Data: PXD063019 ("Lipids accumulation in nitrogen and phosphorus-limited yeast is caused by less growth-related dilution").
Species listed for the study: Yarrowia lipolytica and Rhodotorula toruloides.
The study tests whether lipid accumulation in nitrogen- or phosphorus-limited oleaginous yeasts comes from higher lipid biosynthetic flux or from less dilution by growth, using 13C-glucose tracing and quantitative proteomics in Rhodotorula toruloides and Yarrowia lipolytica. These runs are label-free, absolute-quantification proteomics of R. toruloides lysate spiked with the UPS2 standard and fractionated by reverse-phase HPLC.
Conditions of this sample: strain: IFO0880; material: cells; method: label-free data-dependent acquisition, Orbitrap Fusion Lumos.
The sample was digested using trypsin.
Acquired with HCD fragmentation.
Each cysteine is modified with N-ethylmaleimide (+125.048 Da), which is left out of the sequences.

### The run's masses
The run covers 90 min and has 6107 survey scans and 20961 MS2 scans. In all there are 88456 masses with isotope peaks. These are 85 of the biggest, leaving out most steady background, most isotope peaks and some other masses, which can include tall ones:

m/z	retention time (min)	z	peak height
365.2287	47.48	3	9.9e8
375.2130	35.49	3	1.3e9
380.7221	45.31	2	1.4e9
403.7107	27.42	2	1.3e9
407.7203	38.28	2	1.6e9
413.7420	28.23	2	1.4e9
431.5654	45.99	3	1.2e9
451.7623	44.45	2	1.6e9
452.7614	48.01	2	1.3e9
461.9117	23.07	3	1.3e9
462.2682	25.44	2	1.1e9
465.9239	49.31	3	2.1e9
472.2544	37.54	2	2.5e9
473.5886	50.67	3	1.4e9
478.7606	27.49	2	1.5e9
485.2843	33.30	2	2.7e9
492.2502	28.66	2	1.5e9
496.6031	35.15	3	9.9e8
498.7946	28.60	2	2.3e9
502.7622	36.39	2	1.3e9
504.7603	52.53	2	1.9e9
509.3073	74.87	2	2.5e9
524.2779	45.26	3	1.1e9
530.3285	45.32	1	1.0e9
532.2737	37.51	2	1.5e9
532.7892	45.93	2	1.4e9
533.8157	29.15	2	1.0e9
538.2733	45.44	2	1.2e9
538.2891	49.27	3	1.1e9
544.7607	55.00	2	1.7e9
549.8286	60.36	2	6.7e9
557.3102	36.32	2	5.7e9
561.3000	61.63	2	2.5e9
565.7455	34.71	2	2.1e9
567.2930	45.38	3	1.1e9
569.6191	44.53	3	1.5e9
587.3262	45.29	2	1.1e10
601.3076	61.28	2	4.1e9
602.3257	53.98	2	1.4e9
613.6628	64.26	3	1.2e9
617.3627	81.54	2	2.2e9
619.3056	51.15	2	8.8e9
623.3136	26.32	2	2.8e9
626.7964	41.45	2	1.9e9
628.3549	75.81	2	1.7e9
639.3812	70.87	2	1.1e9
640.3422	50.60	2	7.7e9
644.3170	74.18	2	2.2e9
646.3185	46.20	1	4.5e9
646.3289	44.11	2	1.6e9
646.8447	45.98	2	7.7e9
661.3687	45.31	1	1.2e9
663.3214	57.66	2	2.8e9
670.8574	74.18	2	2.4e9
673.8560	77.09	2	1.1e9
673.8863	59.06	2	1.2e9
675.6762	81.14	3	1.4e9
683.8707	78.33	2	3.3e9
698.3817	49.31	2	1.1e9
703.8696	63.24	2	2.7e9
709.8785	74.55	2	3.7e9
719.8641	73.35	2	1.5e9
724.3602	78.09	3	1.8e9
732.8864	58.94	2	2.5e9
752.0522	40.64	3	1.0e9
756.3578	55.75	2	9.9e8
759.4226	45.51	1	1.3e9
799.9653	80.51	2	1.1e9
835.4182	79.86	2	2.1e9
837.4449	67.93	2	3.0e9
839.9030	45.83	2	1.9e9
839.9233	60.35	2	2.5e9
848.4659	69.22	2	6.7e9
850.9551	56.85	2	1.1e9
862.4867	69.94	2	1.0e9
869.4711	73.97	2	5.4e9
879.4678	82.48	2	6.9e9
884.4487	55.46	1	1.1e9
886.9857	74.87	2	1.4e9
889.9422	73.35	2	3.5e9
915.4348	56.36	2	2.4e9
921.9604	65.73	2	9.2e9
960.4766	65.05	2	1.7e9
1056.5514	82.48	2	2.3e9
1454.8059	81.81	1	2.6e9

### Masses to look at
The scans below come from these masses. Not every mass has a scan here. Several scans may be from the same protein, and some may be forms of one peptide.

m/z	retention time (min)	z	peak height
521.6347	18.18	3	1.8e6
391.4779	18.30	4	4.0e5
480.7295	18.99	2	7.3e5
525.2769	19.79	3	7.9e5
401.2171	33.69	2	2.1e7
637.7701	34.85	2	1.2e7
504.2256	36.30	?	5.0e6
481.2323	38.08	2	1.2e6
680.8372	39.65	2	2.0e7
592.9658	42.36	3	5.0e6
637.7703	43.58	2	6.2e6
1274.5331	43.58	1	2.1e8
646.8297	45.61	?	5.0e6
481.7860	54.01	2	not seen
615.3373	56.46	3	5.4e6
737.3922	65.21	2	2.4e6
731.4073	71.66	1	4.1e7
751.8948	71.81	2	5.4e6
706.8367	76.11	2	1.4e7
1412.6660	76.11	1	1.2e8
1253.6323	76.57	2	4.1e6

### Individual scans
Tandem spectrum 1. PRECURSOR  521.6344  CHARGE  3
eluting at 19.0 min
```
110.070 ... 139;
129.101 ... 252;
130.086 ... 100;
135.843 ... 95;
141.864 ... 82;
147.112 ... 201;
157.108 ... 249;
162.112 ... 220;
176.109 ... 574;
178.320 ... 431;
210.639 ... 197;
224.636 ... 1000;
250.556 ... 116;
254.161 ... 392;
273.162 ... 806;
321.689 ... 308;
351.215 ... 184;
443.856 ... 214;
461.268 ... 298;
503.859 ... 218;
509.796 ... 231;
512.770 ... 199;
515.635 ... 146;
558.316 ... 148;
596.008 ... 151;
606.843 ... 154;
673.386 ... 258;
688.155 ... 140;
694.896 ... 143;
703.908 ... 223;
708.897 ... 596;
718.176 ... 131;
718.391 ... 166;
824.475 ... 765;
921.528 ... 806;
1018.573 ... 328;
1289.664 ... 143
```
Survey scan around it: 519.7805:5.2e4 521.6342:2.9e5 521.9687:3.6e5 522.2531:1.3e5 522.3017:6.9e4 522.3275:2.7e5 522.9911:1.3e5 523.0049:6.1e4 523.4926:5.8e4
Best hit: RPPPPPPPGRPGAAAK
Posterior probability: 99%
Lower-ranked matches: -
Source protein: RHTO0S10e05644g1_1 (RHTO0S_10e05644g, A0A061BDV5)
Interpreted peaks: 129.10 (y1-H2O), 130.09 (y1-NH3), 147.11 (y1), 176.11 (b3++), 224.64 (b4++), 254.16 (b2), 273.16 (b5++), 321.69 (b6++), 351.22 (b3), 461.27 (y10++), 509.80 (y11++), 515.64 (precursor-H2O+++), 558.32 (y12++), 606.84 (y13++), 673.39 (b14++), 703.91 (y15++), 708.90 (b15++), 824.48 (y9), 921.53 (y10), 1018.57 (y11)

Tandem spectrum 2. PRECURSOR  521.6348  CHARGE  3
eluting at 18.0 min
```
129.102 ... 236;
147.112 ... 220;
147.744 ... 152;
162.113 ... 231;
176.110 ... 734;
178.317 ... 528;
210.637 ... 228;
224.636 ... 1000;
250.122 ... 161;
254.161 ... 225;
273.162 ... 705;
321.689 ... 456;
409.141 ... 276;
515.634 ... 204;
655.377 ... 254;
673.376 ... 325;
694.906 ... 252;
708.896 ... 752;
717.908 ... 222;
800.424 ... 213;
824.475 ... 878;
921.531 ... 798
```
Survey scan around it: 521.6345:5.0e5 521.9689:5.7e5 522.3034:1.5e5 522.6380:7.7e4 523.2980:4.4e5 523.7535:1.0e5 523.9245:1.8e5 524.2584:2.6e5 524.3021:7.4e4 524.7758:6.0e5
Same precursor as scan 1. Recurring here: that scan's b4++, b5++, b6++, b14++, b15++, y1, y9 and y10.
Best hit: RPPPPPPPGRPGAAAK
Posterior probability: 99%
Lower-ranked matches: -
Source protein: RHTO0S10e05644g1_1 (RHTO0S_10e05644g, A0A061BDV5)
Interpreted peaks: 129.10 (y1-H2O), 147.11 (y1), 176.11 (b3++), 224.64 (b4++), 254.16 (b2), 273.16 (b5++), 321.69 (b6++), 515.63 (precursor-H2O+++), 655.38 (y14++), 673.38 (b14++), 708.90 (b15++), 824.48 (y9), 921.53 (y10)

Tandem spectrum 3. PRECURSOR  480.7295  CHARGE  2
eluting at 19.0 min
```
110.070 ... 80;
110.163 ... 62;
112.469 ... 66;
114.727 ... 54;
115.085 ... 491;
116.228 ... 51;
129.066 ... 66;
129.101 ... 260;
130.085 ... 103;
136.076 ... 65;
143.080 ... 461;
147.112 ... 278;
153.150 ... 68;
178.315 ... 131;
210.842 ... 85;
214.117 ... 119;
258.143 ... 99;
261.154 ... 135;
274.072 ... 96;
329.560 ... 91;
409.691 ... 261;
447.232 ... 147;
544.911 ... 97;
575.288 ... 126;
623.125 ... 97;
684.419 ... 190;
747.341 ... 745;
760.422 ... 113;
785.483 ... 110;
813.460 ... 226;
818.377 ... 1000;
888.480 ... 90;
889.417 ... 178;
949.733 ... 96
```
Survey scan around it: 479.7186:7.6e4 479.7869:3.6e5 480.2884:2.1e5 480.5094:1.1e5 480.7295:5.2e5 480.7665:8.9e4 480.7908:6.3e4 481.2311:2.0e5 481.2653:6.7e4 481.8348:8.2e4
Best hit: AAAGDQWGGK
Posterior probability: 99%
Lower-ranked matches: -
Source protein: Proteophosphoglycan 5 (FGENESH: predicted gene_3.574, A0A0K3CCB3)
Interpreted peaks: 115.09 (a2), 129.07 (internal-AG), 129.10 (y1-H2O), 130.09 (y1-NH3), 143.08 (b2), 147.11 (y1), 214.12 (b3), 261.15 (y3), 409.69 (y8++), 447.23 (y4), 575.29 (y5), 747.34 (y7), 818.38 (y8), 889.42 (y9)

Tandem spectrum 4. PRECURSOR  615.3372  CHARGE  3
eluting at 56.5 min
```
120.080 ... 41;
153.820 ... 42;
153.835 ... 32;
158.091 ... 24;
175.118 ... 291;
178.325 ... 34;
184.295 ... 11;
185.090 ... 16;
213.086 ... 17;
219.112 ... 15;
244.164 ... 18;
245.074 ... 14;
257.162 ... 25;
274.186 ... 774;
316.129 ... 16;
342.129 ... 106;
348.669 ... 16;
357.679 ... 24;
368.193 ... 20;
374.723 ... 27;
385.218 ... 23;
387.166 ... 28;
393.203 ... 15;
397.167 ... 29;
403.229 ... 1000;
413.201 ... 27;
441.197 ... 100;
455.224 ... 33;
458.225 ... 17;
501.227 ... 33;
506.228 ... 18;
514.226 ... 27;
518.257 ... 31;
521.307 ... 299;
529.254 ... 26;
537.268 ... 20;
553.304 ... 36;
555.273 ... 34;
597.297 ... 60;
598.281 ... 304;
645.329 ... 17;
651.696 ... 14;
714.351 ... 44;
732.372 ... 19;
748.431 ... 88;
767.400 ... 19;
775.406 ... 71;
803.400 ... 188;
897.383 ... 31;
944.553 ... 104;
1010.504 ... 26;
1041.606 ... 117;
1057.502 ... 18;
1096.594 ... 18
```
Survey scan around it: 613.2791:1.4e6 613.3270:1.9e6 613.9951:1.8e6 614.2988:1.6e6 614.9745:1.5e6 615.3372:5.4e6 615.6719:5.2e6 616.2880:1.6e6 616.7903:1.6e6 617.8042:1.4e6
Best hit: RGTASTASAPPVPSYILR
Posterior probability: 90%
Lower-ranked matches: -
Source protein: ASTRA-associated protein 1 (FGENESH: predicted gene_3.59, A0A0K3CAS3)
Interpreted peaks: 158.09 (b3++), 175.12 (y1), 357.68 (b8-H2O++), 374.72 (y6++), 393.20 (b9-H2O++), 521.31 (y9++), 645.33 (b7), 714.35 (b8-H2O), 732.37 (b8), 748.43 (y6), 775.41 (a9), 803.40 (b9), 944.55 (y8), 1041.61 (y9)

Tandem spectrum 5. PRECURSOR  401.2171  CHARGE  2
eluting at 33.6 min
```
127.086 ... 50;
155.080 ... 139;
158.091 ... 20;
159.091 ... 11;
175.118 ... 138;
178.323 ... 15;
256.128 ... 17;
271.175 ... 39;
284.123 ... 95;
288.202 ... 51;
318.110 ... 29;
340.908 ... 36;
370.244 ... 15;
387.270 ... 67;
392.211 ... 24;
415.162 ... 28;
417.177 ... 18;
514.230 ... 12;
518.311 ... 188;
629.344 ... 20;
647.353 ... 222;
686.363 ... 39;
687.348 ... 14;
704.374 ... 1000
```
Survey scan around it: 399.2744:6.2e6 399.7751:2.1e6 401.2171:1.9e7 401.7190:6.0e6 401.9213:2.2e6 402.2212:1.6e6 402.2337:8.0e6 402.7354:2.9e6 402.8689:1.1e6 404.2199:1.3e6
Best hit: PGEMVLR
Posterior probability: 99%
Lower-ranked matches: -
Source protein: glutamine--tRNA ligase (FGENESH: predicted gene_3.558, A0A0K3CGC5)
Interpreted peaks: 127.09 (a2), 155.08 (b2), 158.09 (y1-NH3), 175.12 (y1), 256.13 (a3), 271.18 (y2-NH3), 284.12 (b3), 288.20 (y2), 318.11 (internal-GEM), 370.24 (y3-NH3), 387.27 (y3), 392.21 (precursor-H2O++), 415.16 (b4), 417.18 (internal-GEMV), 514.23 (b5), 518.31 (y4), 629.34 (y5-H2O), 647.35 (y5), 686.36 (y6-H2O), 687.35 (y6-NH3), 704.37 (y6)

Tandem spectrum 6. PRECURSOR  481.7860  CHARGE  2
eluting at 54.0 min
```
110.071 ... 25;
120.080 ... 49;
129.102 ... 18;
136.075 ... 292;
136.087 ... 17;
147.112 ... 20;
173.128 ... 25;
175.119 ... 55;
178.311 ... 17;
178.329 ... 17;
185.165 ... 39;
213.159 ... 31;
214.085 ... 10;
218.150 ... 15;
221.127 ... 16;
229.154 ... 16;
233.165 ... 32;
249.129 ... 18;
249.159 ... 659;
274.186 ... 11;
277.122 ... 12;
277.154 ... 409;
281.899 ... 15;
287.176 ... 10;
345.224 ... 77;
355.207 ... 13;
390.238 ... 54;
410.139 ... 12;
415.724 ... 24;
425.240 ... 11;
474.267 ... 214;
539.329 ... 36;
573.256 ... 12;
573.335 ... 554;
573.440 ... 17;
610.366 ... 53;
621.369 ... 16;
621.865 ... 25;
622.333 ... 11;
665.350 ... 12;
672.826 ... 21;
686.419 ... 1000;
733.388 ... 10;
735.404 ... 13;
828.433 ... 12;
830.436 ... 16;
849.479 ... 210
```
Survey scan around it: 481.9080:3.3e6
Best hit: LYIVEAVR
Posterior probability: 99%
Lower-ranked matches: -
Source protein: glutamine--tRNA ligase (FGENESH: predicted gene_3.558, A0A0K3CGC5)
Interpreted peaks: 136.08 (immonium Y), 175.12 (y1), 185.17 (internal-IV-CO), 213.16 (internal-IV), 249.16 (a2), 274.19 (y2), 277.15 (b2), 345.22 (y3), 390.24 (b3), 425.24 (y7++), 474.27 (y4), 573.34 (y5), 686.42 (y6), 849.48 (y7)

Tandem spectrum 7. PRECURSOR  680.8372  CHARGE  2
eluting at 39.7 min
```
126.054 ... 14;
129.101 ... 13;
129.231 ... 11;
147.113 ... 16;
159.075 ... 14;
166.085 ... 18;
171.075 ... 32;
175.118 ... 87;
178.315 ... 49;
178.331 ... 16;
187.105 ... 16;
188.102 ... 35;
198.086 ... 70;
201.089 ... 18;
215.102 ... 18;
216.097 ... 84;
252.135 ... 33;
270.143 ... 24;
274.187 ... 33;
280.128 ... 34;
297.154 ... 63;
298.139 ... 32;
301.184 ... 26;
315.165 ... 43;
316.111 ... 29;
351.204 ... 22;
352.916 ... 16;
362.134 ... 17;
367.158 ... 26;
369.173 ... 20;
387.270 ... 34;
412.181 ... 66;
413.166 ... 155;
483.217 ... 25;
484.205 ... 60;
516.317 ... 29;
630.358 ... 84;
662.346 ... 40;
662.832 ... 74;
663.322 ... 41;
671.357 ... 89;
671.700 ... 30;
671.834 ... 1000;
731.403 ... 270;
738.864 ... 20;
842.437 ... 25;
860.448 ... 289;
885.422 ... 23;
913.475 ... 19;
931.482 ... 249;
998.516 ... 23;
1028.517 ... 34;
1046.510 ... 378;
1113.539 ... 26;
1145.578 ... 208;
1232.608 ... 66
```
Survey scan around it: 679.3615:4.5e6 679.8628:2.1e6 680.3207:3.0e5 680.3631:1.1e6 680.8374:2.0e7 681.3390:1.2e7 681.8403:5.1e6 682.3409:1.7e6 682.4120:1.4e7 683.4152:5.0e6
Best hit: QSVDAETNELVR
Posterior probability: 99%
Lower-ranked matches: -
Source protein: RHTO0S10e05644g1_1 (RHTO0S_10e05644g, A0A061BDV5)
Interpreted peaks: 175.12 (y1), 188.10 (a2), 198.09 (b2-H2O), 215.10 (internal-VD), 216.10 (b2), 274.19 (y2), 297.15 (b3-H2O), 298.14 (b3-NH3), 315.17 (b3), 316.11 (internal-DAE), 387.27 (y3), 412.18 (b4-H2O), 413.17 (b4-NH3), 483.22 (b5-H2O), 484.21 (b5-NH3), 516.32 (y4), 630.36 (y5), 671.83 (precursor-H2O++), 731.40 (y6), 842.44 (y7-H2O), 860.45 (y7), 913.48 (y8-H2O), 931.48 (y8), 1046.51 (y9), 1145.58 (y10), 1232.61 (y11)

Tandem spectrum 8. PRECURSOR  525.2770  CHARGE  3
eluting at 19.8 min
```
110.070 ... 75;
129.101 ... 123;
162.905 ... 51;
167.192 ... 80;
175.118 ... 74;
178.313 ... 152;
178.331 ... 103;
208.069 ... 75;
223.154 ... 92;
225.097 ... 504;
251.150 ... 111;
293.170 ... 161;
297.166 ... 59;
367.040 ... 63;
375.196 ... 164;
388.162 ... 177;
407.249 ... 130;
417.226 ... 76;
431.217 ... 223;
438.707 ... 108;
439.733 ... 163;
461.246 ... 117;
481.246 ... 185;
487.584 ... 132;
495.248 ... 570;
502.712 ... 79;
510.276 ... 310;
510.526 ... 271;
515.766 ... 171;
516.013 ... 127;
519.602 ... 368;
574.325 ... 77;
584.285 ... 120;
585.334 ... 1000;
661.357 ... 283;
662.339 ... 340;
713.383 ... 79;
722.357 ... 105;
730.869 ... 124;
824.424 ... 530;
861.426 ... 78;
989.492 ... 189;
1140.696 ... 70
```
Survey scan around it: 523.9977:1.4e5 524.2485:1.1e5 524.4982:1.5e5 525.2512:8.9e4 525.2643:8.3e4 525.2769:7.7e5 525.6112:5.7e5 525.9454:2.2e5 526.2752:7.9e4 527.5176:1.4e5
Best hit: LHRPGGNEQPIAER
Posterior probability: 99%
Lower-ranked matches: -
Source protein: glutamine--tRNA ligase (FGENESH: predicted gene_3.558, A0A0K3CGC5)
Interpreted peaks: 110.07 (immonium H), 175.12 (y1), 223.15 (a2), 251.15 (b2), 293.17 (y5++), 375.20 (y3), 407.25 (b3), 431.22 (b8++), 487.58 (y13+++), 495.25 (b9++), 519.60 (precursor-NH3+++), 584.29 (y11++), 585.33 (y5), 662.34 (y12++), 713.38 (y6), 722.36 (y13-NH3++), 730.87 (y13++), 824.42 (y7-H2O), 861.43 (b8), 989.49 (b9)

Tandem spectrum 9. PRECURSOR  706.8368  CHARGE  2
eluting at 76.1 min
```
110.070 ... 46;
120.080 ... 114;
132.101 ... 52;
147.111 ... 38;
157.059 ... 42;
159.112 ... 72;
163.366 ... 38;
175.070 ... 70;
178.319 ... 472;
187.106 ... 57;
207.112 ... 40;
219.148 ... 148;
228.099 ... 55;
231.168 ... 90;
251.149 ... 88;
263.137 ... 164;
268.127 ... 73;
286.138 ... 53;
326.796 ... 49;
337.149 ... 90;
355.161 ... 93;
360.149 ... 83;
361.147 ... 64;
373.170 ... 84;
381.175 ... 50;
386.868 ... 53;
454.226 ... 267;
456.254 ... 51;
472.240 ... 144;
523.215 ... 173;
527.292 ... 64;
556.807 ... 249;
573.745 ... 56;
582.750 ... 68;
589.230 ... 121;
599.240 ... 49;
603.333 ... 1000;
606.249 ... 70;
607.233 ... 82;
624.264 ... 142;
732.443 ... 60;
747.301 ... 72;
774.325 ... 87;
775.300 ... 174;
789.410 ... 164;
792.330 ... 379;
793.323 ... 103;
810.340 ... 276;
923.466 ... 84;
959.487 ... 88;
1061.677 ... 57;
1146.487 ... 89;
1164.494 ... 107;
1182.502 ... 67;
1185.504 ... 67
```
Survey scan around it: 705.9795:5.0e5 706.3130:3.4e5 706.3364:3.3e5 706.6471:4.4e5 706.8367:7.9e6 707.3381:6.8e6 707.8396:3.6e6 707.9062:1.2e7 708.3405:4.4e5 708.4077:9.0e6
Best hit: SSANYTWPSTSVL
Posterior probability: 99%
Lower-ranked matches: -
Source protein: Glucose-6-phosphate 1-dehydrogenase (FGENESH: predicted gene_11.271, A0A0K3CJR2)
Interpreted peaks: 132.10 (y1), 157.06 (b2-H2O), 159.11 (internal-SV-CO), 175.07 (b2), 187.11 (internal-SV), 228.10 (b3-H2O), 231.17 (y2), 268.13 (internal-PST-H2O), 286.14 (internal-PST), 360.15 (b4), 373.17 (internal-PSTS), 472.24 (internal-PSTSV), 523.22 (b5), 603.33 (y6), 606.25 (b6-H2O), 607.23 (b6-NH3), 624.26 (b6), 789.41 (y7), 792.33 (b7-H2O), 793.32 (b7-NH3), 810.34 (b7), 1164.49 (b11-H2O), 1182.50 (b11)

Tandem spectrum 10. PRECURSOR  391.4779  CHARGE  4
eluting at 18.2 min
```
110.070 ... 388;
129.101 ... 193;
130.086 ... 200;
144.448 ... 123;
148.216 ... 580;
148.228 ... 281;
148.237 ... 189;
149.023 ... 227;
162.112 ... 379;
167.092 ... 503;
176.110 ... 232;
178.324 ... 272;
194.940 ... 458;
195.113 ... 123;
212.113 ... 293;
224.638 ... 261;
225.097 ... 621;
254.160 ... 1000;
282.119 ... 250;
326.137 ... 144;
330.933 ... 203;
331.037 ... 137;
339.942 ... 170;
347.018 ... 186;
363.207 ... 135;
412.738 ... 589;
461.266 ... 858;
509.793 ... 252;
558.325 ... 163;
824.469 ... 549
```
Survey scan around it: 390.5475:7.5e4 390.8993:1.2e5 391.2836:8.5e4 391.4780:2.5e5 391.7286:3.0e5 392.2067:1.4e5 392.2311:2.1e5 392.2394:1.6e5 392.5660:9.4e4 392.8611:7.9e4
The same neutral mass as scan 2, at another charge and at about the same time. Shared peaks include scan 2's b2, b3++, b4++ and y9.
Best hit: RPPPPPPPGRPGAAAK
Posterior probability: 90%
Lower-ranked matches: -
Source protein: RHTO0S10e05644g1_1 (RHTO0S_10e05644g, A0A061BDV5)
Interpreted peaks: 129.10 (y1-H2O), 130.09 (y1-NH3), 176.11 (b3++), 195.11 (internal-PP), 224.64 (b4++), 254.16 (b2), 412.74 (y9++), 461.27 (y10++), 509.79 (y11++), 558.33 (y12++), 824.47 (y9)

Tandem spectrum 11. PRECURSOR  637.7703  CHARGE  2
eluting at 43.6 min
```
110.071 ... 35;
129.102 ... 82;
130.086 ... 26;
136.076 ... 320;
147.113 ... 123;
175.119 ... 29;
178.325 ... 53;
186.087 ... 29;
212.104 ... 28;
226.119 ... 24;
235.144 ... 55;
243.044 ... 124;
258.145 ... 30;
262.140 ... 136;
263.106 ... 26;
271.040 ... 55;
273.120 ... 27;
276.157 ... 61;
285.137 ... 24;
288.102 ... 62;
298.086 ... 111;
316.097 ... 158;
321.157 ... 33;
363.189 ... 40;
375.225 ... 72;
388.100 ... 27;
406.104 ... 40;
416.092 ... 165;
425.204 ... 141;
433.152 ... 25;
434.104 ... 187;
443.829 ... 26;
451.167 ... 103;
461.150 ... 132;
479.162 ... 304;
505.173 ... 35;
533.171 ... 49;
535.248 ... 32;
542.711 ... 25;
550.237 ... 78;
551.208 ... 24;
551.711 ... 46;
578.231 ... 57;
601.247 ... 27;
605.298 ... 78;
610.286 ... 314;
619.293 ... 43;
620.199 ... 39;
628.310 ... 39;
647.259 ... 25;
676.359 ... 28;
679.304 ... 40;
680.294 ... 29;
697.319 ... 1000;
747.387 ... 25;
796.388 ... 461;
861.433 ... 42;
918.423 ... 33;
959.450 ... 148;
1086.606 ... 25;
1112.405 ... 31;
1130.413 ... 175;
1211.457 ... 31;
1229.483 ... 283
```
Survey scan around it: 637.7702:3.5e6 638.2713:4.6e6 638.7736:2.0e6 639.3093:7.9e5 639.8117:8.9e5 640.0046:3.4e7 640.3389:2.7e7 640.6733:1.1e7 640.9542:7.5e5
Best hit: CSYVSGQYDK
Posterior probability: 99%
Lower-ranked matches: -
Source protein: Glucose-6-phosphate 1-dehydrogenase (FGENESH: predicted gene_11.271, A0A0K3CJR2)
Interpreted peaks: 129.10 (y1-H2O), 130.09 (y1-NH3), 136.08 (immonium Y), 147.11 (y1), 186.09 (internal-GQ), 262.14 (y2), 273.12 (internal-SGQ), 288.10 (a2), 298.09 (b2-H2O), 316.10 (b2), 425.20 (y3), 451.17 (a3), 461.15 (b3-H2O), 479.16 (b3), 535.25 (y4-H2O), 550.24 (a4), 578.23 (b4), 610.29 (y5), 679.30 (y6-H2O), 680.29 (y6-NH3), 697.32 (y6), 796.39 (y7), 959.45 (y8)

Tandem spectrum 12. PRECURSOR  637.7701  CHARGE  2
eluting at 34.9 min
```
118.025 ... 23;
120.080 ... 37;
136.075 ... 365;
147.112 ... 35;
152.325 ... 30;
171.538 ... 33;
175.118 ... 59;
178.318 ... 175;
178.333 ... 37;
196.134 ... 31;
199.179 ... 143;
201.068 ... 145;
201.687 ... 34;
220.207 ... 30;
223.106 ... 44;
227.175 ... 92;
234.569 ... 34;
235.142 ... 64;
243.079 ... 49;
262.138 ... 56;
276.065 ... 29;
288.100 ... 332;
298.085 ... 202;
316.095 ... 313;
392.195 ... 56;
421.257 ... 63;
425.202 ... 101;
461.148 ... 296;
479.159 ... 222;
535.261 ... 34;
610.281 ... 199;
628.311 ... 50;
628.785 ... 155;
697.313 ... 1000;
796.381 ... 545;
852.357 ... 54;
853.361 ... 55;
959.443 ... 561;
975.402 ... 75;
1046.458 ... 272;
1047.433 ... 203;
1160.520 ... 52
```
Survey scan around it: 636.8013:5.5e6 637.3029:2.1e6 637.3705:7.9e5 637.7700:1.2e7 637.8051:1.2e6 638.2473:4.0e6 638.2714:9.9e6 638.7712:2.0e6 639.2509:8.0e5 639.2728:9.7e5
Same precursor as scan 11, but 9 min earlier. Shared peaks include that scan's b3, y1, y2, y3, y5, y6, y7 and y8.
Best hit: CSYVSGQYDK
Posterior probability: 99%
Lower-ranked matches: -
Source protein: Glucose-6-phosphate 1-dehydrogenase (FGENESH: predicted gene_11.271, A0A0K3CJR2)
Interpreted peaks: 136.08 (immonium Y), 147.11 (y1), 201.07 (a1), 262.14 (y2), 288.10 (a2), 298.09 (b2-H2O), 316.10 (b2), 425.20 (y3), 461.15 (b3-H2O), 479.16 (b3), 610.28 (y5), 697.31 (y6), 796.38 (y7), 959.44 (y8)

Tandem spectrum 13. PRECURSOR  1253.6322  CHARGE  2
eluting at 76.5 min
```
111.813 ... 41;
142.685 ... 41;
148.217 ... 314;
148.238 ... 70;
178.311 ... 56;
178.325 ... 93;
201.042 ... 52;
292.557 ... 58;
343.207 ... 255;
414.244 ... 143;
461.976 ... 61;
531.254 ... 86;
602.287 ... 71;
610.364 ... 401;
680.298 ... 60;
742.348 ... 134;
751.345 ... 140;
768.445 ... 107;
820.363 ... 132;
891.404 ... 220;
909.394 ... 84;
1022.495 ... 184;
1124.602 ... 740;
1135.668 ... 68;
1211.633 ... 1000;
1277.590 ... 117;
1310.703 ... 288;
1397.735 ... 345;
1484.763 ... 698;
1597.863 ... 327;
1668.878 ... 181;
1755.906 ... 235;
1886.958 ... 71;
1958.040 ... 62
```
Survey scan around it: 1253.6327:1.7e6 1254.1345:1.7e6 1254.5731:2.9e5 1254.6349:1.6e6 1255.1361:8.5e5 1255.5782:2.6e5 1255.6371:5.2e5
Best hit: AAAFTSAMSAISSVSPASTSAPVAPAR
Posterior probability: 99%
Lower-ranked matches: -
Source protein: BY PROTMAP: gi|342319447|gb|EGU11395.1| DEAH box polypeptide 36 [Rhodotorula glutinis ATCC 204091] (FGENESH: predicted gene_13.27, A0A0K3CT09)
Interpreted peaks: 343.21 (y3), 414.24 (y4), 531.25 (b6-H2O), 602.29 (b7-H2O), 610.36 (y6), 751.35 (b8), 820.36 (b9-H2O), 891.40 (b10-H2O), 1022.50 (b11), 1124.60 (y12), 1211.63 (y13), 1310.70 (y14), 1397.74 (y15), 1484.76 (y16), 1597.86 (y17), 1668.88 (y18), 1755.91 (y19), 1886.96 (y20)

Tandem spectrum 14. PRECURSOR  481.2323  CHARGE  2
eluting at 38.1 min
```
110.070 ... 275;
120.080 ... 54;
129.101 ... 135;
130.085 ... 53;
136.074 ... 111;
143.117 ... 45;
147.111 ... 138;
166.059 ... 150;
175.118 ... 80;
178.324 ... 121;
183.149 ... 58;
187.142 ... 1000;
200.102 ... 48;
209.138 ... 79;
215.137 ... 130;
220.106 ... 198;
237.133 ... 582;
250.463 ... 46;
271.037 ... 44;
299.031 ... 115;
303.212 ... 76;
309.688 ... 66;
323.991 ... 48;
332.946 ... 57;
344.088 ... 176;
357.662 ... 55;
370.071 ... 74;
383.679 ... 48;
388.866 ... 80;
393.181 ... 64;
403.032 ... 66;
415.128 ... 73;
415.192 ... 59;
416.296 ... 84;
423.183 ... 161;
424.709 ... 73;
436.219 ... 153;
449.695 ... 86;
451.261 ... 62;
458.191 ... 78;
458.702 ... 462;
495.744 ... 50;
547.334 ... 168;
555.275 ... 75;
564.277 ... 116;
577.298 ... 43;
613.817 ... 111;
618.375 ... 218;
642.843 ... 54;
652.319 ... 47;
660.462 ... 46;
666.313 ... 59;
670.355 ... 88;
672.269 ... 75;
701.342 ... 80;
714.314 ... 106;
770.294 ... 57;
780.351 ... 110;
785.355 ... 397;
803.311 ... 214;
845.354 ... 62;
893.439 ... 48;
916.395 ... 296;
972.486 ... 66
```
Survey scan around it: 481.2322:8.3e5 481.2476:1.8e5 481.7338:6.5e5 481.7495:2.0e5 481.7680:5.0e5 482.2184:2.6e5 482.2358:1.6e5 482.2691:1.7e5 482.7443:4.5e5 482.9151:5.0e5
Best hit: CDAMIRK
Posterior probability: 90%
Lower-ranked matches: -
Source protein: BY PROTMAP: gi|472587357|gb|EMS24856.1| phosphoglycerate mutase [Rhodosporidium toruloides NP11] gi|647401286|emb|CDR47414.1| RHTO0S14e03422g1_1 [Rhodosporidium toruloides] (FGENESH: predicted gene_2.641, A0A0K3CEI9)
Interpreted peaks: 129.10 (y1-H2O), 130.09 (y1-NH3), 147.11 (y1), 303.21 (y2), 309.69 (y5++), 344.09 (b2), 415.13 (b3), 416.30 (y3), 547.33 (y4), 618.38 (y5)

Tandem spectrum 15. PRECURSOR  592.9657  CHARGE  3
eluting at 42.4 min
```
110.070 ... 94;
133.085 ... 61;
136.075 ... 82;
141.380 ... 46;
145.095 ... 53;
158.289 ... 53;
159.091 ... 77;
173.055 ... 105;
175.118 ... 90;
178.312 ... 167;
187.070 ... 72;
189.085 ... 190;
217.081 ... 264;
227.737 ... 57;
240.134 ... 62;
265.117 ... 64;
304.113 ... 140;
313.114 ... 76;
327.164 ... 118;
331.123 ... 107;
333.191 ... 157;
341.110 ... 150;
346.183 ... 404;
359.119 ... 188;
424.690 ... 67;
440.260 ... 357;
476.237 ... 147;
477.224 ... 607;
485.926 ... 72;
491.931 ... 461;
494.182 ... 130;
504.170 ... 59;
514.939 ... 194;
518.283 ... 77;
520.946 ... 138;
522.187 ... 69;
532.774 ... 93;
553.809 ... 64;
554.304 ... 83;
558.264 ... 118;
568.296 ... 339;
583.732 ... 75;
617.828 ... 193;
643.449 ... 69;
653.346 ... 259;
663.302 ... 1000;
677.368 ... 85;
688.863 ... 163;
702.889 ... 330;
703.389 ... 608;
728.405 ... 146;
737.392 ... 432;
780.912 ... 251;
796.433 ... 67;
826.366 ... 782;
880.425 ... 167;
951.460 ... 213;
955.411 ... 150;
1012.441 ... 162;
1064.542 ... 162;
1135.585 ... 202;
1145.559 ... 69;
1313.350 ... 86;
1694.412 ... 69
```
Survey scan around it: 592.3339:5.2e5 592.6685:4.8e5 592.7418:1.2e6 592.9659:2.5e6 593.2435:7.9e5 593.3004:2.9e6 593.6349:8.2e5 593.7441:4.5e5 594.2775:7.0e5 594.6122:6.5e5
Best hit: SESPAAVALATDSHPPAR
Posterior probability: 99%
Lower-ranked matches: -
Source protein: BY PROTMAP: gi|647400084|emb|CDR45189.1| RHTO0S10e06480g1_1 [Rhodosporidium toruloides] (FGENESH: predicted gene_6.136, A0A0K3CEK7)
Interpreted peaks: 110.07 (immonium H), 175.12 (y1), 189.09 (a2), 217.08 (b2), 240.13 (internal-PAA), 304.11 (b3), 327.16 (internal-SPAA), 440.26 (y4), 476.24 (y9++), 491.93 (y15+++), 532.77 (y10++), 568.30 (y11++), 617.83 (y12++), 653.35 (y13++), 688.86 (y14++), 737.39 (y15++), 780.91 (y16++), 880.43 (y8), 951.46 (y9), 1064.54 (y10), 1135.59 (y11)
Likely also present: GDGEYWMGNR/2 at m/z 592.74, with 173.06 (b2), 346.18 (y3), 359.12 (b4), 477.22 (y4), 663.30 (y5), 826.37 (y6), 955.41 (y7)

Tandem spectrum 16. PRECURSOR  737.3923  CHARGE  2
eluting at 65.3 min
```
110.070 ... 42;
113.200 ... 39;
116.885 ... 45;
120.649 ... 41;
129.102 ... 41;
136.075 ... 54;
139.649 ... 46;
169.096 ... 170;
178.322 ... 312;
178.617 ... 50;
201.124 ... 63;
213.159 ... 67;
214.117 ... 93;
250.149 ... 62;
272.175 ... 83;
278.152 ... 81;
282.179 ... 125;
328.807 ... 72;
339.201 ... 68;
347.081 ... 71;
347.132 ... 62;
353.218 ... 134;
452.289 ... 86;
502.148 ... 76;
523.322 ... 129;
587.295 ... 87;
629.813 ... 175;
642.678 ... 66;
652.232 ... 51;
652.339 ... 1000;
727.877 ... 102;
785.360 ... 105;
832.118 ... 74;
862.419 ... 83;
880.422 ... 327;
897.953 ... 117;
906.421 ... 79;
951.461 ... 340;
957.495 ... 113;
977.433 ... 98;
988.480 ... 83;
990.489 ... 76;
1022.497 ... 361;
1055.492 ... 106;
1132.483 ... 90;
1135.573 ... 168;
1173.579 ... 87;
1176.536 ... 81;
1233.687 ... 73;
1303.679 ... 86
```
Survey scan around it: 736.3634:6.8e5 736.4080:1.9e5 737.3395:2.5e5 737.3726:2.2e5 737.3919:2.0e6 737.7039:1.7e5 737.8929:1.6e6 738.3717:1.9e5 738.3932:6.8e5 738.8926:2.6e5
Relative to scan 15, this peptide measures about 303.11 Da lighter. Recurring here: that scan's y8, y9 and y11.
Best hit: PAAVALATDSHPPAR
Posterior probability: 70%
Lower-ranked matches: PAAVLAATDSHPPAR (confidence 5%)
The peaks leave doubt about the order of one residue pair.
Source protein: BY PROTMAP: gi|647400084|emb|CDR45189.1| RHTO0S10e06480g1_1 [Rhodosporidium toruloides] (FGENESH: predicted gene_6.136, A0A0K3CEK7), if the peptide is right
Interpreted peaks under the best match: 110.07 (immonium H), 169.10 (b2), 339.20 (b4), 523.32 (b6), 862.42 (y8-H2O), 880.42 (y8), 951.46 (y9), 1135.57 (y11)

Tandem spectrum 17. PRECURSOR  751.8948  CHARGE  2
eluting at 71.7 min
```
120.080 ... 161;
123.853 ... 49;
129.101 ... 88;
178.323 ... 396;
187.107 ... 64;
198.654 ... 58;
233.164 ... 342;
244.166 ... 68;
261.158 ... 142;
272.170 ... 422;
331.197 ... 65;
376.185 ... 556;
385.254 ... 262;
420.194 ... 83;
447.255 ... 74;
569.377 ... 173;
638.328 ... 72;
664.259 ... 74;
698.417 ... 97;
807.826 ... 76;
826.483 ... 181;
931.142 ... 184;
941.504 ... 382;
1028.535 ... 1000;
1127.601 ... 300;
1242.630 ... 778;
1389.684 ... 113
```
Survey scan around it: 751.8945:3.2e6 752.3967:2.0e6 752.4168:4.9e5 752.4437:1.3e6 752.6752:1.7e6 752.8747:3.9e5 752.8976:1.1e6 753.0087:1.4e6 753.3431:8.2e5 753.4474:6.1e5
Best hit: IFDVSDQEALLPR
Posterior probability: 99%
Lower-ranked matches: -
Source protein: ASTRA-associated protein 1 (FGENESH: predicted gene_3.59, A0A0K3CAS3)
Interpreted peaks: 120.08 (immonium F), 187.11 (internal-VS), 233.16 (a2), 261.16 (b2), 272.17 (y2), 376.19 (b3), 385.25 (y3), 569.38 (y5), 698.42 (y6), 826.48 (y7), 941.50 (y8), 1028.54 (y9), 1127.60 (y10), 1242.63 (y11), 1389.68 (y12)

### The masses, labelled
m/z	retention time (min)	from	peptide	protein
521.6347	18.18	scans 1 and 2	RPPPPPPPGRPGAAAK	RHTO0S10e05644g1_1 (A0A061BDV5)
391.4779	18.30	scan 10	RPPPPPPPGRPGAAAK	RHTO0S10e05644g1_1 (A0A061BDV5)
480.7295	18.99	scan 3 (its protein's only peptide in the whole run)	AAAGDQWGGK	Proteophosphoglycan 5 (A0A0K3CCB3) (rests on one peptide)
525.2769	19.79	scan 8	LHRPGGNEQPIAER	glutamine--tRNA ligase (A0A0K3CGC5)
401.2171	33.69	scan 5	PGEMVLR	glutamine--tRNA ligase (A0A0K3CGC5)
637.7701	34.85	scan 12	CSYVSGQYDK	Glucose-6-phosphate 1-dehydrogenase (A0A0K3CJR2)
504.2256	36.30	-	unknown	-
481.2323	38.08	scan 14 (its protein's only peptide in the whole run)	CDAMIRK	BY PROTMAP: gi|472587357|gb|EMS24856.1| phosphoglycerate mutase [Rhodosporidium toruloides NP11] gi|647401286|emb|CDR47414.1| RHTO0S14e03422g1_1 [Rhodosporidium toruloides] (A0A0K3CEI9) (rests on one peptide)
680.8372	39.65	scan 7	QSVDAETNELVR	RHTO0S10e05644g1_1 (A0A061BDV5)
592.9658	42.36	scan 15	SESPAAVALATDSHPPAR	BY PROTMAP: gi|647400084|emb|CDR45189.1| RHTO0S10e06480g1_1 [Rhodosporidium toruloides] (A0A0K3CEK7)
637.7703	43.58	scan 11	CSYVSGQYDK	Glucose-6-phosphate 1-dehydrogenase (A0A0K3CJR2)
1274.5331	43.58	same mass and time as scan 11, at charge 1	CSYVSGQYDK	Glucose-6-phosphate 1-dehydrogenase (A0A0K3CJR2)
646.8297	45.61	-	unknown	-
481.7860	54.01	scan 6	LYIVEAVR	glutamine--tRNA ligase (A0A0K3CGC5)
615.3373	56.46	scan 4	RGTASTASAPPVPSYILR	ASTRA-associated protein 1 (A0A0K3CAS3)
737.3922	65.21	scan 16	PAAVALATDSHPPAR (uncertain)	BY PROTMAP: gi|647400084|emb|CDR45189.1| RHTO0S10e06480g1_1 [Rhodosporidium toruloides] (A0A0K3CEK7), if the peptide is right
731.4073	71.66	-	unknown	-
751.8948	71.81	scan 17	IFDVSDQEALLPR	ASTRA-associated protein 1 (A0A0K3CAS3)
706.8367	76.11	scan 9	SSANYTWPSTSVL	Glucose-6-phosphate 1-dehydrogenase (A0A0K3CJR2)
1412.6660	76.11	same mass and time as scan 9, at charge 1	SSANYTWPSTSVL	Glucose-6-phosphate 1-dehydrogenase (A0A0K3CJR2)
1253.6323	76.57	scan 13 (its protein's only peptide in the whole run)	AAAFTSAMSAISSVSPASTSAPVAPAR	BY PROTMAP: gi|342319447|gb|EGU11395.1| DEAH box polypeptide 36 [Rhodotorula glutinis ATCC 204091] (A0A0K3CT09) (rests on one peptide)

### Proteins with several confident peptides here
- Scans 1, 2, 7 and 10: 2 peptides of RHTO0S10e05644g1_1 (RHTO0S_10e05644g, A0A061BDV5). These scans cover residues 24-35 and 344-359 of its 416 residues.
- Scans 4 and 17: 2 peptides of ASTRA-associated protein 1 (FGENESH: predicted gene_3.59, A0A0K3CAS3). These scans cover residues 9-26 and 353-365 of its 478 residues.
- Scans 5, 6 and 8: 3 peptides of glutamine--tRNA ligase (FGENESH: predicted gene_3.558, A0A0K3CGC5). These scans cover residues 77-84, 232-245 and 397-403 of its 825 residues.
- Scans 9, 11 and 12: 2 peptides of Glucose-6-phosphate 1-dehydrogenase (FGENESH: predicted gene_11.271, A0A0K3CJR2). These scans cover residues 106-115 and 505-517 of its 517 residues.